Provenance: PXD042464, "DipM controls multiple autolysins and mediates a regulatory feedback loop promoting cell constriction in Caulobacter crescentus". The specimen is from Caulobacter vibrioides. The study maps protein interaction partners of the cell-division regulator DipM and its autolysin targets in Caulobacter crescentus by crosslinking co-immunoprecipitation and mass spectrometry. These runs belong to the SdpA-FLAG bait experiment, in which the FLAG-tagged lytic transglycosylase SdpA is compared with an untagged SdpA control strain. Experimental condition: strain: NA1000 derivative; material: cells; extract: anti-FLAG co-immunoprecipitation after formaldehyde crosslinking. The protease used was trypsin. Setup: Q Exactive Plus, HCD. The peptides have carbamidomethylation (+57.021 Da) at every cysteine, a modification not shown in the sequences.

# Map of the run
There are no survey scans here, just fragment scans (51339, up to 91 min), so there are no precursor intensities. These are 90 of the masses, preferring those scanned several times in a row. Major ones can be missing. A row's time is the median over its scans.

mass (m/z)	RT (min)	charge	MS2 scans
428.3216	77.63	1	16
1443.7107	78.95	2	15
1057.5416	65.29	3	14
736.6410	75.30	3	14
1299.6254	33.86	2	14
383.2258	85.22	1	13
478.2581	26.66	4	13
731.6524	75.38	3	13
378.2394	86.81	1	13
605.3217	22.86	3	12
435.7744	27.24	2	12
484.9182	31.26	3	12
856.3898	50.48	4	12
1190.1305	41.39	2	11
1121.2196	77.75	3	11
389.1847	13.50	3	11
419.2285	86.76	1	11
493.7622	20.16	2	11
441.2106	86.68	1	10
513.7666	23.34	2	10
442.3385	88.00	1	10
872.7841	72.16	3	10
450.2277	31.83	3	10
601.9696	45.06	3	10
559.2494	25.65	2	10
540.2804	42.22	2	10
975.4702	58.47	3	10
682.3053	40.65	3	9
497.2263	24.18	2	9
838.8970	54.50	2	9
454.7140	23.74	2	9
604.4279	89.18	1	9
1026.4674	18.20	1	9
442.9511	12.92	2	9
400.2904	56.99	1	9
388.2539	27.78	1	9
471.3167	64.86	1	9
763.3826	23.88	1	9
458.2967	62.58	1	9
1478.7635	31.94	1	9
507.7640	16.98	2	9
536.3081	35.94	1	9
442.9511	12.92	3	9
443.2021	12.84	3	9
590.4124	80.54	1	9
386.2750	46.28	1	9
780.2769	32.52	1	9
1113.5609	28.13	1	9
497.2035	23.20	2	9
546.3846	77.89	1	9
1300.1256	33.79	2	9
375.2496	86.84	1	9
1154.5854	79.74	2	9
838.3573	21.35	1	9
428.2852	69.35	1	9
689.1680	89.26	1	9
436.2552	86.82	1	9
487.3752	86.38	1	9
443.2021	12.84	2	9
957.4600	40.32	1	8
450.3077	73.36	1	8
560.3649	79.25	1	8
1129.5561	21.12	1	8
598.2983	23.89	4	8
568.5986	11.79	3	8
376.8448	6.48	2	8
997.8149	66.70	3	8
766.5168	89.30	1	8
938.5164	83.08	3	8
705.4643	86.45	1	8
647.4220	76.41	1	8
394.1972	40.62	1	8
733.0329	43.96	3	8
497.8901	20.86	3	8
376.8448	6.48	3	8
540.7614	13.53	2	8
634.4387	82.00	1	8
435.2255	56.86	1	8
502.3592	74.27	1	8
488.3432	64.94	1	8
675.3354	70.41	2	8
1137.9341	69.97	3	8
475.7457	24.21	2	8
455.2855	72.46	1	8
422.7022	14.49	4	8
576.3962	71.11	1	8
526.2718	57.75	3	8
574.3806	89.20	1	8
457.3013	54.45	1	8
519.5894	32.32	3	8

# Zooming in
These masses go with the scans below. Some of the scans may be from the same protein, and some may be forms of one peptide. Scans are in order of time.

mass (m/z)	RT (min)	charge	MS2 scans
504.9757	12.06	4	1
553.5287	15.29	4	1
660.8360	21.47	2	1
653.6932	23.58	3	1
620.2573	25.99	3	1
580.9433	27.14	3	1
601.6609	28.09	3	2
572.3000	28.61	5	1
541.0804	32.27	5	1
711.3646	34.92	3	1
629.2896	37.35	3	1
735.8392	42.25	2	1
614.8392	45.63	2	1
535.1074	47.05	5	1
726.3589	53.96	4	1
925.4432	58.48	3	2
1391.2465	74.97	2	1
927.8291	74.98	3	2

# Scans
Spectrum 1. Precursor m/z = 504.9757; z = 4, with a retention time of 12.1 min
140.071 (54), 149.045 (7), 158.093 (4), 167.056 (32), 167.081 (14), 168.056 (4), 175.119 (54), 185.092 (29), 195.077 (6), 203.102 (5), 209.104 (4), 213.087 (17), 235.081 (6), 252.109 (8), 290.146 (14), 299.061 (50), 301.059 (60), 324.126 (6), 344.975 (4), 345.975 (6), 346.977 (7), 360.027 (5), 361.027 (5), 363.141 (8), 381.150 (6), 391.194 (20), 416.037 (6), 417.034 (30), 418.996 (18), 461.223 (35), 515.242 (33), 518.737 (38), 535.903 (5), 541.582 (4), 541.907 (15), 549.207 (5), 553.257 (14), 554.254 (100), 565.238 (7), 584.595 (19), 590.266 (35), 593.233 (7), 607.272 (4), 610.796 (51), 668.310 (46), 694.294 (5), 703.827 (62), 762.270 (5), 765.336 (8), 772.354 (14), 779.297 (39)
Interpretation: ETENHADLADRASSETDR, probability 0.99
Protein: RNA polymerase-binding transcription factor DksA (dksA, B8H0C0)
Annotated peaks:
175.119 → y1
290.146 → y2
391.194 → y3
607.272 → y5
694.294 → y6
765.336 → y7
461.223 → y8²⁺
518.737 → y9²⁺
554.254 → y10²⁺
610.796 → y11²⁺
668.310 → y12²⁺
703.827 → y13²⁺
772.354 → y14²⁺
515.242 → y14³⁺
553.257 → y15³⁺
158.093 → y1-NH3
252.109 → y4-NH3²⁺
213.087 → b2-H2O
593.233 → b5-H2O
779.297 → b7-H2O
203.102 → a2
209.104 → internal HA
363.141 → internal ENH-H2O
381.150 → internal ENH

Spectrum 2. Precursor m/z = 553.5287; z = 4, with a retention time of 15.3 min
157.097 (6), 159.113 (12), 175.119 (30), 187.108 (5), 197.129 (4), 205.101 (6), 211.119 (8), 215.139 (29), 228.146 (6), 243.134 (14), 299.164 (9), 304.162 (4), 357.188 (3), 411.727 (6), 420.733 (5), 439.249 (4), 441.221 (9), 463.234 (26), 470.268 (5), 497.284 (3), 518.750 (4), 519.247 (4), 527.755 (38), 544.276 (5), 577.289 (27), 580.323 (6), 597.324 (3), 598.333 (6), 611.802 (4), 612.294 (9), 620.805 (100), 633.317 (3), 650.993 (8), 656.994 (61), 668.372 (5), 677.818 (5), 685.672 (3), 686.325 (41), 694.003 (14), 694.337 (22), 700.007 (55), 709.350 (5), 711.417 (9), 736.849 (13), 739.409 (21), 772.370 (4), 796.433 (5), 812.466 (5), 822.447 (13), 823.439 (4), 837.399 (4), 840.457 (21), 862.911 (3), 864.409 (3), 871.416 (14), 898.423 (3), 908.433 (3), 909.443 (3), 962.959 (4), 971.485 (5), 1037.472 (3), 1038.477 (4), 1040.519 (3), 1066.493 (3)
Interpretation: LEARPTATMSVEAQERHER, probability 0.99
Protein: RNA polymerase-binding transcription factor DksA (dksA, B8H0C0)
Annotated peaks:
175.119 → y1
304.162 → y2
441.221 → y3
597.324 → y4
299.164 → y4²⁺
463.234 → y7²⁺
527.755 → y8²⁺
577.289 → y9²⁺
620.805 → y10²⁺
686.325 → y11²⁺
736.849 → y12²⁺
772.370 → y13²⁺
871.416 → y15²⁺
633.317 → y16³⁺
656.994 → y17³⁺
700.007 → y18³⁺
243.134 → b2
470.268 → b4
668.372 → b6
739.409 → b7
840.457 → b8
420.733 → b8²⁺
837.399 → y6-NH3
908.433 → y7-NH3
1037.472 → y8-NH3
518.750 → y8-H2O²⁺
611.802 → y10-H2O²⁺
612.294 → y10-NH3²⁺
677.818 → y11-NH3²⁺
862.911 → y15-NH3²⁺
822.447 → b8-H2O
411.727 → b8-H2O²⁺
1040.519 → b10-H2O
215.139 → a2
711.417 → a7
812.466 → a8
159.113 → internal SV-CO
187.108 → internal SV
228.146 → internal AR
357.188 → internal EAR
519.247 → y8-H2O²⁺ 13C
909.443 → y7-NH3 13C

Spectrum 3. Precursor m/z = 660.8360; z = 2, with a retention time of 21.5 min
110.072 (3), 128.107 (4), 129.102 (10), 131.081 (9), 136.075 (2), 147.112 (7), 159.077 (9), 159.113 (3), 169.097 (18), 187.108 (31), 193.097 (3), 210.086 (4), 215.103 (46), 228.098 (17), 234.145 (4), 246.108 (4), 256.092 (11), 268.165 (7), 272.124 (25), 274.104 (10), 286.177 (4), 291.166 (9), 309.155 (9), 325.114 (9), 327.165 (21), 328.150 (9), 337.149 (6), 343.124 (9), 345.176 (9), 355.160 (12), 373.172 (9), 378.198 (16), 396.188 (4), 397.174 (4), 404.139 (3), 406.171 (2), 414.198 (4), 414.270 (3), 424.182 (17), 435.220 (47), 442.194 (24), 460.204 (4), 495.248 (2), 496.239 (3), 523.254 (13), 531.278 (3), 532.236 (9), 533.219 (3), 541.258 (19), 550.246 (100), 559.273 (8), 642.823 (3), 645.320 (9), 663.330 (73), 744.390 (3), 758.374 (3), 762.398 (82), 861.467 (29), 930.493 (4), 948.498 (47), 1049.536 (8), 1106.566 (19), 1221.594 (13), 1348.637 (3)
Interpretation: VDGTSVVLN[+0.9840]GSGSK, probability 0.99
Protein: Sialic acid-specific 9-O-acetylesterase (CCNA_03151, A0A0H3CCH7)
Annotated peaks:
147.112 → y1
234.145 → y2
291.166 → y3
378.198 → y4
435.220 → y5
550.246 → y6
663.330 → y7
762.398 → y8
861.467 → y9
948.498 → y10
1106.566 → y12
1221.594 → y13
215.103 → b2
272.124 → b3
373.172 → b4
460.204 → b5
559.273 → b6
129.102 → y1-H2O
532.236 → y6-H2O
533.219 → y6-NH3
645.320 → y7-H2O
744.390 → y8-H2O
930.493 → y10-H2O
355.160 → b4-H2O
442.194 → b5-H2O
541.258 → b6-H2O
187.108 → a2
345.176 → a4
531.278 → a6
131.081 → internal GT-CO
159.077 → internal GT
228.098 → internal GTS-H2O
246.108 → internal GTS
256.092 → internal DGT-H2O
268.165 → internal SVV-H2O
274.104 → internal DGT
286.177 → internal SVV

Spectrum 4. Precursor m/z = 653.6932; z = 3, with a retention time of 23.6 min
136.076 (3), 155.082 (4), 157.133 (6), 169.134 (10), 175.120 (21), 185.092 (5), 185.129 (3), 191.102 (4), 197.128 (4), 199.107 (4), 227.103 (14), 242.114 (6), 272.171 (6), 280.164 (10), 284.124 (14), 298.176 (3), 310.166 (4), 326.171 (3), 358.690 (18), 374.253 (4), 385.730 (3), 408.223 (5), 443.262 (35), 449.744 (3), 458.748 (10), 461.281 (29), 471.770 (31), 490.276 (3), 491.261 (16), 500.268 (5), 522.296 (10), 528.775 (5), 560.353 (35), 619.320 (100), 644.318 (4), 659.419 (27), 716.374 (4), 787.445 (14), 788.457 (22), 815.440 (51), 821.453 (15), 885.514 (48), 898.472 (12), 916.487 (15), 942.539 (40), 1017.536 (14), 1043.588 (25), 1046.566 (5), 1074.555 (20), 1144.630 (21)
Interpretation: RLYGEPVTTGPEVVSAKR, probability 0.99
Protein: Sialic acid-specific 9-O-acetylesterase (CCNA_03151, A0A0H3CCH7)
Annotated peaks:
175.120 → y1
374.253 → y3
461.281 → y4
560.353 → y5
659.419 → y6
788.457 → y7
885.514 → y8
443.262 → y8²⁺
942.539 → y9
471.770 → y9²⁺
1043.588 → y10
522.296 → y10²⁺
1144.630 → y11
490.276 → b4
619.320 → b5
310.166 → b5²⁺
716.374 → b6
358.690 → b6²⁺
815.440 → b7
408.223 → b7²⁺
916.487 → b8
458.748 → b8²⁺
1017.536 → b9
1074.555 → b10
385.730 → y7-H2O²⁺
898.472 → b8-H2O
449.744 → b8-H2O²⁺
500.268 → b9-H2O²⁺
528.775 → b10-H2O²⁺
787.445 → a7
1046.566 → a10
155.082 → internal GP
169.134 → internal PV-CO
197.128 → internal PV
199.107 → internal EP-CO
227.103 → internal EP
280.164 → internal PVT-H2O
284.124 → internal GEP
298.176 → internal PVT
326.171 → internal EPV
136.076 → immonium Y

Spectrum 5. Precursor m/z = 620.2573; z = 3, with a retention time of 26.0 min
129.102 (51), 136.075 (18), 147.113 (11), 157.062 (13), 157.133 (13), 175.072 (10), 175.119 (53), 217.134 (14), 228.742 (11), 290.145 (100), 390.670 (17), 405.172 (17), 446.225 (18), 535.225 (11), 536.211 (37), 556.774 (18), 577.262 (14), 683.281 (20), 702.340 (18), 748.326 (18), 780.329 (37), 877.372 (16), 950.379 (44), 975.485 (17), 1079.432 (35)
Interpretation: SDYRPSEDEPFMN[+0.9840]DR, probability 0.98
Protein: RNA polymerase-binding transcription factor DksA (dksA, B8H0C0)
Annotated peaks:
175.119 → y1
290.145 → y2
405.172 → y3
536.211 → y4
683.281 → y5
780.329 → y6
390.670 → y6²⁺
950.379 → b8
1079.432 → b9
175.072 → a2
136.075 → immonium Y

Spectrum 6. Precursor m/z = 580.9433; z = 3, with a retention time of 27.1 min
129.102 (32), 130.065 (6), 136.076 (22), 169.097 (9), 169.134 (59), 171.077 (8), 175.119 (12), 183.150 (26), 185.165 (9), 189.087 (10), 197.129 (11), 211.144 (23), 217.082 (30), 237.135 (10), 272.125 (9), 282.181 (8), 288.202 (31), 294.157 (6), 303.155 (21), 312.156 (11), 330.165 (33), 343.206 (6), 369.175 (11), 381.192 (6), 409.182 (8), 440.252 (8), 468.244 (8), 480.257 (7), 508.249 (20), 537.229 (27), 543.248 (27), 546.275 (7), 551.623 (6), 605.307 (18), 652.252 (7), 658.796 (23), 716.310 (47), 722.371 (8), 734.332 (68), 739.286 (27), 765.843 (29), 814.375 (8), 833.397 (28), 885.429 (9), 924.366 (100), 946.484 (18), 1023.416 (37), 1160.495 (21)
Interpretation: LPVDGVHVGQSDMACR, probability 0.99
Protein: Thiamine-phosphate synthase (thiE, A0A0H3CD41)
Annotated peaks:
175.119 → y1
537.229 → y4
652.252 → y5
739.286 → y6
924.366 → y8
1160.495 → y10
658.796 → y12²⁺
716.310 → y13²⁺
765.843 → y14²⁺
814.375 → y15²⁺
543.248 → y15³⁺
211.144 → b2
183.150 → a2
272.125 → internal VDG
294.157 → internal GVH
312.156 → internal PVD
369.175 → internal PVDG
409.182 → internal DGVH
468.244 → internal PVDGV
605.307 → internal PVDGVH
Apparently also in the isolation window: TDLVSEDDLR, charge 2, m/z 581.78; its peaks: b2 217.082, y2 288.202, b3 330.165, y6 734.332, y7 833.397, y8 946.484

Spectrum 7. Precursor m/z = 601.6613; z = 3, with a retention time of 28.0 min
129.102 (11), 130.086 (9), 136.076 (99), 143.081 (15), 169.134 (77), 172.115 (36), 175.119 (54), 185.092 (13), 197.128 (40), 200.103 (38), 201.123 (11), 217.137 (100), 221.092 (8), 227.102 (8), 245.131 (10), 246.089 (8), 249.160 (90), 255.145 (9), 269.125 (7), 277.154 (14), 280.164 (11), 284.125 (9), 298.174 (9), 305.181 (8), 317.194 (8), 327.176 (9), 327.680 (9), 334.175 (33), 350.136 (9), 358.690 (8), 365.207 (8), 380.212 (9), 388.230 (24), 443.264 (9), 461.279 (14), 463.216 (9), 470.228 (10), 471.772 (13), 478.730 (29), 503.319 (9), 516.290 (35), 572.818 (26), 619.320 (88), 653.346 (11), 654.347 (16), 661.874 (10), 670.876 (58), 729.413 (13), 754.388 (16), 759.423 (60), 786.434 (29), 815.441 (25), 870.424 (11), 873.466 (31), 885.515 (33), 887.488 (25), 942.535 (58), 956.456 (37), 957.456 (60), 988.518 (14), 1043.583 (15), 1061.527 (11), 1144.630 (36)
Compared with scan 4, this peptide measures about 156.10 Da lighter. Shared peaks include scan 4's y1, y4, y8, y8²⁺, y9, y9²⁺, y10 and y11. Shifted by that mass: that scan's b4 to 334.175 (b3 here), b5 to 463.216 (b4 here).
Interpretation: LYGEPVTTGPEVVSAKR, probability 0.99
Protein: Sialic acid-specific 9-O-acetylesterase (CCNA_03151, A0A0H3CCH7)
Annotated peaks:
175.119 → y1
461.279 → y4
885.515 → y8
443.264 → y8²⁺
942.535 → y9
471.772 → y9²⁺
1043.583 → y10
1144.630 → y11
572.818 → y11²⁺
670.876 → y13²⁺
277.154 → b2
334.175 → b3
463.216 → b4
661.874 → y13-H2O²⁺
249.160 → a2
280.164 → internal PVT-H2O
284.125 → internal GEP
298.174 → internal PVT
350.136 → internal YGE
136.076 → immonium Y

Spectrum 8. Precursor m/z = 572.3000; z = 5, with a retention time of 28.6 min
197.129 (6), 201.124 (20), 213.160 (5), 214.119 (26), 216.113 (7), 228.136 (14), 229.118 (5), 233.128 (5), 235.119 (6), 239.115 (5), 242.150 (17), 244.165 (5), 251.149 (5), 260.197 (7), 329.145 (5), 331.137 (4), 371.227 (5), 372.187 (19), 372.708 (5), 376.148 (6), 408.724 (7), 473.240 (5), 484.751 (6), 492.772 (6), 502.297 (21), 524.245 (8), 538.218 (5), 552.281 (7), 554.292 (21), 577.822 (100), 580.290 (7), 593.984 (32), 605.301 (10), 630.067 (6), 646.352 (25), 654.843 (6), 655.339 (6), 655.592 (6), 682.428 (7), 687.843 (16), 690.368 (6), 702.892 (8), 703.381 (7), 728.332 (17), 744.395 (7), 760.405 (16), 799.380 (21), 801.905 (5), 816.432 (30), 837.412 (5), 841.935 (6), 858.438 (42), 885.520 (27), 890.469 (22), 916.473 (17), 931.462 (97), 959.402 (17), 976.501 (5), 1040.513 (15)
Interpretation: AGLVVTHDIGDPYDIHPANKQEVGRR, probability 0.90
Protein: Sialic acid-specific 9-O-acetylesterase (CCNA_03151, A0A0H3CCH7)
Annotated peaks:
372.708 → y6²⁺
577.822 → y10²⁺
646.352 → y11²⁺
702.892 → y12²⁺
760.405 → y13²⁺
841.935 → y14²⁺
890.469 → y15²⁺
593.984 → y15³⁺
976.501 → y17²⁺
242.150 → b3
376.148 → internal DPY

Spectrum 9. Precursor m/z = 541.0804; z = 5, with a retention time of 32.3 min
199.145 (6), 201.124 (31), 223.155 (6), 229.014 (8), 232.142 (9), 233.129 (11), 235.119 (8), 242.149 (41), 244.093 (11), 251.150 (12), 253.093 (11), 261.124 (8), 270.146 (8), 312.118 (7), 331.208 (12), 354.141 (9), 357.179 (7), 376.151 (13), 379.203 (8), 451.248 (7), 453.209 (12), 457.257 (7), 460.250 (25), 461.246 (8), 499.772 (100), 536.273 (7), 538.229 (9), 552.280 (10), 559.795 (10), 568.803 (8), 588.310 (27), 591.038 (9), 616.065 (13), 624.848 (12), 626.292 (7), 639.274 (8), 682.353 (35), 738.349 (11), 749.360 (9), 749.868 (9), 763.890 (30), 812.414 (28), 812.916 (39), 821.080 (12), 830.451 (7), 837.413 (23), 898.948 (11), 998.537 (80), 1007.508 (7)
Against scan 8, this peptide measures about 156.10 Da lighter. Recurring here: scan 8's b3. Moved by the same mass, divided by the ion's charge: scan 8's y10²⁺ to 499.772 (y9²⁺ here), y12²⁺ to 624.848 (y11²⁺ here), y13²⁺ to 682.353 (y12²⁺ here), y14²⁺ to 763.890 (y13²⁺ here), y15²⁺ to 812.414 (y14²⁺ here).
Interpretation: AGLVVTHDIGDPYDIHPANKQEVGR, probability 0.99
Protein: Sialic acid-specific 9-O-acetylesterase (CCNA_03151, A0A0H3CCH7)
Annotated peaks:
232.142 → y2
331.208 → y3
460.250 → y4
588.310 → y5
830.451 → y7
451.248 → y8²⁺
998.537 → y9
499.772 → y9²⁺
379.203 → y10³⁺
624.848 → y11²⁺
682.353 → y12²⁺
763.890 → y13²⁺
812.414 → y14²⁺
242.149 → b3
559.795 → y10-NH3²⁺
199.145 → internal VV
201.124 → internal VT
223.155 → internal IH-CO
233.129 → internal PY-CO
235.119 → internal HP
251.150 → internal IH
253.093 → internal HD
261.124 → internal PY
354.141 → internal THD
357.179 → internal QEV
376.151 → internal DPY
453.209 → internal VTHD
626.292 → internal PYDIH
812.916 → y14²⁺ 13C

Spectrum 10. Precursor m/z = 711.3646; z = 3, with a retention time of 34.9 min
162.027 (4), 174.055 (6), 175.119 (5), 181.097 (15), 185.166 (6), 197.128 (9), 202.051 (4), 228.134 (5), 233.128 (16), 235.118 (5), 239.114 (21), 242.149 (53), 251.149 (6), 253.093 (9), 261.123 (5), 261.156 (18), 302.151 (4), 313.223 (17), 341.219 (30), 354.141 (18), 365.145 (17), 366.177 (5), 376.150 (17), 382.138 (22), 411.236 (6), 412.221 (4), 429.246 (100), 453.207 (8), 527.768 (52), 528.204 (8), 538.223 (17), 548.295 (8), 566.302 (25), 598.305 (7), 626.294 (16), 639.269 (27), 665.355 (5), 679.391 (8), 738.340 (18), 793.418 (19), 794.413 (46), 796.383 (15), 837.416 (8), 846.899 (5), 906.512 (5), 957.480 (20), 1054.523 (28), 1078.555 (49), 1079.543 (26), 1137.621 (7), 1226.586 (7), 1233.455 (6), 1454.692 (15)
Compared with scan 9, this peptide measures about 569.29 Da lighter. Recurring here: that scan's b3. Moved by the same mass, divided by the ion's charge: scan 9's y7 to 261.156 (y2 here), y9 to 429.246 (y4 here), y14²⁺ to 527.768 (y9²⁺ here).
Interpretation: AGLVVTHDIGDPYDIHPANK, probability 0.99
Protein: Sialic acid-specific 9-O-acetylesterase (CCNA_03151, A0A0H3CCH7)
Annotated peaks:
261.156 → y2
429.246 → y4
566.302 → y5
679.391 → y6
794.413 → y7
957.480 → y8
1054.523 → y9
527.768 → y9²⁺
1226.586 → y11
1454.692 → y13
796.383 → y14²⁺
846.899 → y15²⁺
242.149 → b3
341.219 → b4
793.418 → b8
906.512 → b9
1078.555 → b11
411.236 → y4-H2O
412.221 → y4-NH3
313.223 → a4
233.128 → internal PY-CO
235.118 → internal HP
239.114 → internal TH
251.149 → internal IH
253.093 → internal HD
261.123 → internal PY
354.141 → internal THD
366.177 → internal HDI
376.150 → internal DPY
453.207 → internal VTHD
626.294 → internal PYDIH

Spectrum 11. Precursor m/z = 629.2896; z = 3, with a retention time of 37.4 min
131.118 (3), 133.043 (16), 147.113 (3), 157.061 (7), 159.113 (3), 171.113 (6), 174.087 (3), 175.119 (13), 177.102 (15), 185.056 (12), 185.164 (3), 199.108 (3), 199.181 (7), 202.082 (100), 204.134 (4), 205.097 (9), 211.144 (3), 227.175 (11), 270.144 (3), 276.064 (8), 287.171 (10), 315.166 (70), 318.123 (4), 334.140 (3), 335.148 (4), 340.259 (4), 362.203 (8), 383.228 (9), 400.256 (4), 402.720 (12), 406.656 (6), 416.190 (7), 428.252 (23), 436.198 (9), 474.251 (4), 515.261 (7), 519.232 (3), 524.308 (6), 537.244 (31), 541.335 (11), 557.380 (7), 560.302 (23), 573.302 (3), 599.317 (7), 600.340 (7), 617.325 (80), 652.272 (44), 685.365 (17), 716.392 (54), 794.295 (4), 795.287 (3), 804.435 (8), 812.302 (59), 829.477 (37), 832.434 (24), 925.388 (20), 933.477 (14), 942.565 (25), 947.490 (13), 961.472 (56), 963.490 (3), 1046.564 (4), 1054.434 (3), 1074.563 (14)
Interpretation: GSDRVIGFELCDTTCR, probability 0.99
Protein: Sialic acid-specific 9-O-acetylesterase (CCNA_03151, A0A0H3CCH7)
Annotated peaks:
175.119 → y1
335.148 → y2
436.198 → y3
537.244 → y4
652.272 → y5
812.302 → y6
406.656 → y6²⁺
925.388 → y7
1054.434 → y8
416.190 → b4
515.261 → b5
685.365 → b7
832.434 → b8
961.472 → b9
1074.563 → b10
318.123 → y2-NH3
519.232 → y4-H2O
794.295 → y6-H2O
795.287 → y6-NH3
804.435 → a8
933.477 → a9
1046.564 → a10
334.140 → internal GFE
133.043 → immonium C(cam)
Apparently also in the isolation window: SNILLVGPTGTGK, charge 2, m/z 628.86; its peaks: y1 147.113, b2 202.082, y2 204.134, b3 315.166, y4 362.203, b4 428.252, b5 541.335, y6 560.302, y7 617.325, y8 716.392, y9 829.477, y10 942.565

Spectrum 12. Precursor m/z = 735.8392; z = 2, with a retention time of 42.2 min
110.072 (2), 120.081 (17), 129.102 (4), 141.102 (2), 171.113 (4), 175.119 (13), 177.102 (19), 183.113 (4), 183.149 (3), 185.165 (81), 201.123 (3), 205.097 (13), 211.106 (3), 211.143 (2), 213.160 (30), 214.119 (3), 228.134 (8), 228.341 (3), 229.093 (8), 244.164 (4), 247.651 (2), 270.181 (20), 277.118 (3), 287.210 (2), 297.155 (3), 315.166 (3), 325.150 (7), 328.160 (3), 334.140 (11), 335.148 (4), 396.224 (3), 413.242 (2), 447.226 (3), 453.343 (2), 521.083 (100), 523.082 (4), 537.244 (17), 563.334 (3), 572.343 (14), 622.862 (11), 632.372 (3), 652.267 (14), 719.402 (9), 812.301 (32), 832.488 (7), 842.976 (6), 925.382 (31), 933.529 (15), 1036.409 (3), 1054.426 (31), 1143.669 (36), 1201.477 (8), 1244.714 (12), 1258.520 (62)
Against scan 11, this peptide measures about 415.18 Da lighter. The peaks in common include that scan's y1, y2, y4, y5, y6, y7 and y8. Shifted by that mass: that scan's b7 to 270.181 (b3 here).
Interpretation: VIGFELCDTTCR, probability 0.99
Protein: Sialic acid-specific 9-O-acetylesterase (CCNA_03151, A0A0H3CCH7)
Annotated peaks:
175.119 → y1
335.148 → y2
537.244 → y4
652.267 → y5
812.301 → y6
925.382 → y7
1054.426 → y8
1258.520 → y10
213.160 → b2
270.181 → b3
1036.409 → y8-H2O
185.165 → a2
171.113 → internal IG
177.102 → internal GF-CO
205.097 → internal GF
277.118 → internal FE
334.140 → internal GFE
447.226 → internal IGFE
120.081 → immonium F

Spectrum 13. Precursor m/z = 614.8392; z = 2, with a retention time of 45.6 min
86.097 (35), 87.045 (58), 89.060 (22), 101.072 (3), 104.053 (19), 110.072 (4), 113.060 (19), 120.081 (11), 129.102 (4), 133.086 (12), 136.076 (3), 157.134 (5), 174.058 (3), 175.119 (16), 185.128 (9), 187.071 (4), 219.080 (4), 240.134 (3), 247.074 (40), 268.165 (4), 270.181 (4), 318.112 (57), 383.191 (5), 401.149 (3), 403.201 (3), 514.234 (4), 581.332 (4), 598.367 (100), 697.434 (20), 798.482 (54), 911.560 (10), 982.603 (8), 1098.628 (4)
Interpretation: MDALTVPAAALR, probability 0.99
Protein: DUF5076 domain-containing protein (CCNA_03825, A0A0H3CDA6)
Annotated peaks:
175.119 → y1
598.367 → y6
697.434 → y7
798.482 → y8
911.560 → y9
982.603 → y10
247.074 → b2
318.112 → b3
514.234 → b5-H2O
219.080 → a2
157.134 → internal AL-CO
185.128 → internal AL
187.071 → internal DA
240.134 → internal PAA
268.165 → internal VPA
86.097 → immonium L/I
104.053 → immonium M

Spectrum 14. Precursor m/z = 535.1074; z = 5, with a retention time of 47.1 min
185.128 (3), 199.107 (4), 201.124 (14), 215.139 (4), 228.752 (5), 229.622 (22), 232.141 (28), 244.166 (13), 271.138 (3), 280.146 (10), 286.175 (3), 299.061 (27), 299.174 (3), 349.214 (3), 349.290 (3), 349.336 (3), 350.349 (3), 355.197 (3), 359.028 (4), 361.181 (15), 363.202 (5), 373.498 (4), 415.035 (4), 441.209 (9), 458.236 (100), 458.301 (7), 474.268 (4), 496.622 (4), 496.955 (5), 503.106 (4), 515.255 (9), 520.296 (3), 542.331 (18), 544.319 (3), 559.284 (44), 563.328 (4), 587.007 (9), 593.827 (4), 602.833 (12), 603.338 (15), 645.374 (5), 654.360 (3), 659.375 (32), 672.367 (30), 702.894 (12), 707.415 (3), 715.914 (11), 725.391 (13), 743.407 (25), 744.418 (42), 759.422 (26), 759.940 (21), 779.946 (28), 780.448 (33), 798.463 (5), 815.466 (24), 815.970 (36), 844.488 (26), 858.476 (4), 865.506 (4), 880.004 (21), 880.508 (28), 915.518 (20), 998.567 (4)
Interpretation: SIPTHVILHPHTALIGAAVALTPEGR, probability 0.99
Protein: Glucokinase (glk, B8GXA8)
Annotated peaks:
232.141 → y2
361.181 → y3
458.236 → y4
229.622 → y4²⁺
559.284 → y5
280.146 → y5²⁺
672.367 → y6
743.407 → y7
201.124 → b2
998.567 → b9
702.894 → b13²⁺
815.970 → b15²⁺
544.319 → b15³⁺
844.488 → b16²⁺
563.328 → b16³⁺
880.004 → b17²⁺
587.007 → b17³⁺
915.518 → b18²⁺
441.209 → y4-NH3
271.138 → y5-H2O²⁺
654.360 → y6-H2O
725.391 → y7-H2O
363.202 → y7-H2O²⁺
779.946 → y16-H2O²⁺
185.128 → internal AL
199.107 → internal PT
215.139 → internal LT
286.175 → internal TAL
299.174 → internal GAAV
780.448 → y16-H2O²⁺ 13C
880.508 → b17²⁺ 13C

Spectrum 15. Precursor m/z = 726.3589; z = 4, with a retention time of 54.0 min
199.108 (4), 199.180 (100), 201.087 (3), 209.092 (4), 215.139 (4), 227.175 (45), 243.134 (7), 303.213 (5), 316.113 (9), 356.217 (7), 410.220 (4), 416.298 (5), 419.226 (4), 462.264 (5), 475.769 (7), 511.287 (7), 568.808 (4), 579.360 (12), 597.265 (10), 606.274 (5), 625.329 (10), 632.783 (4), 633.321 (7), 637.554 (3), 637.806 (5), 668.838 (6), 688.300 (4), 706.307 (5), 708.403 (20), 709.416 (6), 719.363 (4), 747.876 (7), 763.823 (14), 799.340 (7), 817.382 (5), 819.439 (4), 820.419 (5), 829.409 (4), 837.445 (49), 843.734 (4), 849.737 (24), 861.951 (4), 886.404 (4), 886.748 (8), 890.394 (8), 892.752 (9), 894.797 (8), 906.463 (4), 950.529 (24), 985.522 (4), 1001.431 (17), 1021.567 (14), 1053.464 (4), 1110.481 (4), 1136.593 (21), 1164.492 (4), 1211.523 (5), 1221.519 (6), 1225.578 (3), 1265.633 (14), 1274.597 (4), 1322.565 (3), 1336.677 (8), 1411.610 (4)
Interpretation: LIEPTAYRGEDYGTAEDAIEEYLRK, probability 0.99
Protein: Glucokinase (glk, B8GXA8)
Annotated peaks:
303.213 → y2
416.298 → y3
579.360 → y4
708.403 → y5
837.445 → y6
419.226 → y6²⁺
950.529 → y7
475.769 → y7²⁺
1021.567 → y8
511.287 → y8²⁺
1136.593 → y9
1265.633 → y10
633.321 → y10²⁺
1336.677 → y11
668.838 → y11²⁺
719.363 → y12²⁺
747.876 → y13²⁺
829.409 → y14²⁺
1225.578 → y21²⁺
817.382 → y21³⁺
849.737 → y22³⁺
637.554 → y22⁴⁺
892.752 → y23³⁺
227.175 → b2
356.217 → b3
819.439 → y6-H2O
820.419 → y6-NH3
410.220 → y6-H2O²⁺
199.180 → a2
199.108 → internal PT
201.087 → internal AE
215.139 → internal IE-CO
243.134 → internal IE
316.113 → internal AED
637.806 → y22⁴⁺ 13C

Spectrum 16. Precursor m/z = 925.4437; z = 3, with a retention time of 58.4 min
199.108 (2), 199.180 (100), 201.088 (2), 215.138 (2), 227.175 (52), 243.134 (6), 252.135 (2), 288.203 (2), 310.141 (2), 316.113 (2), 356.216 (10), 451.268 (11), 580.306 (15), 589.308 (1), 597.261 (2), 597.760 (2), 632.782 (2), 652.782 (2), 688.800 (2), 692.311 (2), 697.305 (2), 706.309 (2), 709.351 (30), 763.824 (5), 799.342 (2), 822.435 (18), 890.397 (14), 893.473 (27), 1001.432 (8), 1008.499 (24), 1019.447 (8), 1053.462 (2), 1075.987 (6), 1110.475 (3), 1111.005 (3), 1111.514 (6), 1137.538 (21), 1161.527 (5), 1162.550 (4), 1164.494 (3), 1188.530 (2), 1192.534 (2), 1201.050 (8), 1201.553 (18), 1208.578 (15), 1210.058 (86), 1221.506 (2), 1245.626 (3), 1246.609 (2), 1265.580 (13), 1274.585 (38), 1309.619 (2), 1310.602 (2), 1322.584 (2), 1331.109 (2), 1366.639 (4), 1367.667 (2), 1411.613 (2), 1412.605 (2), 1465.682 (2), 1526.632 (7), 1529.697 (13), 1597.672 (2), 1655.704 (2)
Relative to scan 15, the neutral mass is about 128.10 Da lighter. The peaks in common include that scan's b2 and b3. Shifted by that mass: scan 15's y3 to 288.203 (y2 here), y4 to 451.268 (y3 here), y5 to 580.306 (y4 here), y6 to 709.351 (y5 here), y7 to 822.435 (y6 here).
Interpretation: LIEPTAYRGEDYGTAEDAIEEYLR, probability 0.99
Protein: Glucokinase (glk, B8GXA8)
Annotated peaks:
288.203 → y2
451.268 → y3
580.306 → y4
709.351 → y5
822.435 → y6
893.473 → y7
1008.499 → y8
1137.538 → y9
1208.578 → y10
1309.619 → y11
1366.639 → y12
1529.697 → y13
1111.005 → y19²⁺
1161.527 → y20²⁺
1210.058 → y21²⁺
1274.585 → y22²⁺
1331.109 → y23²⁺
227.175 → b2
356.216 → b3
1245.626 → b11
1465.682 → b13
1162.550 → b21²⁺
1201.050 → y21-H2O²⁺
1201.553 → y21-NH3²⁺
1265.580 → y22-H2O²⁺
1322.584 → y23-NH3²⁺
199.180 → a2
199.108 → internal PT
201.088 → internal AE
215.138 → internal IE-CO
243.134 → internal IE
316.113 → internal AED
589.308 → internal PTAYR
1111.514 → y19²⁺ 13C

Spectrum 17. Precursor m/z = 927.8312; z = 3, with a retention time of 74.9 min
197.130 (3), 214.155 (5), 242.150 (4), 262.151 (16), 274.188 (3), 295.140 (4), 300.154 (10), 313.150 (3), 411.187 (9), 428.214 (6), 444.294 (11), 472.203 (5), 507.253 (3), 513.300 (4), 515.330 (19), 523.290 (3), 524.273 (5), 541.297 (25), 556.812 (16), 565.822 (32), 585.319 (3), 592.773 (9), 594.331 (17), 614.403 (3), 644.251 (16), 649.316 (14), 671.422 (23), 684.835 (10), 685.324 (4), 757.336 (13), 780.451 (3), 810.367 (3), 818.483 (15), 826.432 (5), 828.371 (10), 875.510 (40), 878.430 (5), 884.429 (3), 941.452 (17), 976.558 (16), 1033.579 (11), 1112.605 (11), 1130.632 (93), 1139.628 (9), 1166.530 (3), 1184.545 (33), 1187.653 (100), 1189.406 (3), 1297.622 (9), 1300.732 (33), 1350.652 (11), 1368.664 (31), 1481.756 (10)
Interpretation: QIGELPTSGEGDLAILGPGTGFGVAGLVR, probability 0.99
Protein: Glucokinase (glk, B8GXA8)
Annotated peaks:
274.188 → y2
444.294 → y4
515.330 → y5
614.403 → y6
671.422 → y7
818.483 → y8
875.510 → y9
976.558 → y10
1033.579 → y11
1130.632 → y12
565.822 → y12²⁺
1187.653 → y13
594.331 → y13²⁺
1300.732 → y14
242.150 → b2
428.214 → b4
541.297 → b5
826.432 → b8
1184.545 → b12
1297.622 → b13
1368.664 → b14
1481.756 → b15
556.812 → y12-H2O²⁺
411.187 → b4-NH3
523.290 → b5-H2O
524.273 → b5-NH3
1166.530 → b12-H2O
1350.652 → b14-H2O
214.155 → a2
513.300 → a5
300.154 → internal IGE
313.150 → internal GPGT
472.203 → internal PTSGE

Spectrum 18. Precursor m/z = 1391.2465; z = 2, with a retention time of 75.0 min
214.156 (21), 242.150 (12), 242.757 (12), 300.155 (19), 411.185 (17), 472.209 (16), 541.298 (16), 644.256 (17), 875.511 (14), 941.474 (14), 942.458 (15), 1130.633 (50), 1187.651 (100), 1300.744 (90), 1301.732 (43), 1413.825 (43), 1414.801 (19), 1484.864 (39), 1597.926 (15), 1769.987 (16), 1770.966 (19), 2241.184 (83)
The same neutral mass as scan 17, in a different charge state and at about the same time. Recurring here: that scan's b2, b5, y9, y12, y13 and y14.
Interpretation: QIGELPTSGEGDLAILGPGTGFGVAGLVR, probability 0.90
Protein: Glucokinase (glk, B8GXA8)
Annotated peaks:
875.511 → y9
1130.633 → y12
1187.651 → y13
1300.744 → y14
1413.825 → y15
1484.864 → y16
1597.926 → y17
1769.987 → y19
2241.184 → y24
242.150 → b2
541.298 → b5
411.185 → b4-NH3
214.156 → a2
300.155 → internal IGE

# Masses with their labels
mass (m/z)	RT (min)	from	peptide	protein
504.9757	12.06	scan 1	ETENHADLADRASSETDR	dksA
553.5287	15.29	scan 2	LEARPTATMSVEAQERHER	dksA
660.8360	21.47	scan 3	VDGTSVVLN[+0.9840]GSGSK	Sialic acid-specific 9-O-acetylesterase (A0A0H3CCH7)
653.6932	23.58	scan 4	RLYGEPVTTGPEVVSAKR	Sialic acid-specific 9-O-acetylesterase (A0A0H3CCH7)
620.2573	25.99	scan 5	SDYRPSEDEPFMN[+0.9840]DR	dksA
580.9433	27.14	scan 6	LPVDGVHVGQSDMACR	thiE
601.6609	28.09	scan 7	LYGEPVTTGPEVVSAKR	Sialic acid-specific 9-O-acetylesterase (A0A0H3CCH7)
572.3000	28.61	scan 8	AGLVVTHDIGDPYDIHPANKQEVGRR	Sialic acid-specific 9-O-acetylesterase (A0A0H3CCH7)
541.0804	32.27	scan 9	AGLVVTHDIGDPYDIHPANKQEVGR	Sialic acid-specific 9-O-acetylesterase (A0A0H3CCH7)
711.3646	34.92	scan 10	AGLVVTHDIGDPYDIHPANK	Sialic acid-specific 9-O-acetylesterase (A0A0H3CCH7)
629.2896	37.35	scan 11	GSDRVIGFELCDTTCR	Sialic acid-specific 9-O-acetylesterase (A0A0H3CCH7)
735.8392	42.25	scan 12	VIGFELCDTTCR	Sialic acid-specific 9-O-acetylesterase (A0A0H3CCH7)
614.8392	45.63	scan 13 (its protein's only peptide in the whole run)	MDALTVPAAALR	DUF5076 domain-containing protein (A0A0H3CDA6) (rests on one peptide)
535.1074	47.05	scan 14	SIPTHVILHPHTALIGAAVALTPEGR	glk
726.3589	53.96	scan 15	LIEPTAYRGEDYGTAEDAIEEYLRK	glk
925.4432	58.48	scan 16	LIEPTAYRGEDYGTAEDAIEEYLR	glk
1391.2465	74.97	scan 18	QIGELPTSGEGDLAILGPGTGFGVAGLVR	glk
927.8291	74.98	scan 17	QIGELPTSGEGDLAILGPGTGFGVAGLVR	glk

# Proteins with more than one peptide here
- Scans 1, 2 and 5: 3 peptides of RNA polymerase-binding transcription factor DksA (dksA, B8H0C0). These scans cover residues 11-25, 55-72 and 116-134 of its 142 residues.
- Scans 3, 4, 7, 8, 9, 10, 11 and 12: 8 peptides of Sialic acid-specific 9-O-acetylesterase (CCNA_03151, A0A0H3CCH7). These scans cover residues 503-528, 535-552, 573-588 and 594-607 of its 637 residues.
- Scans 14, 15, 16, 17 and 18: 4 peptides of Glucokinase (glk, B8GXA8). These scans cover residues 34-58, 126-154 and 302-327 of its 331 residues.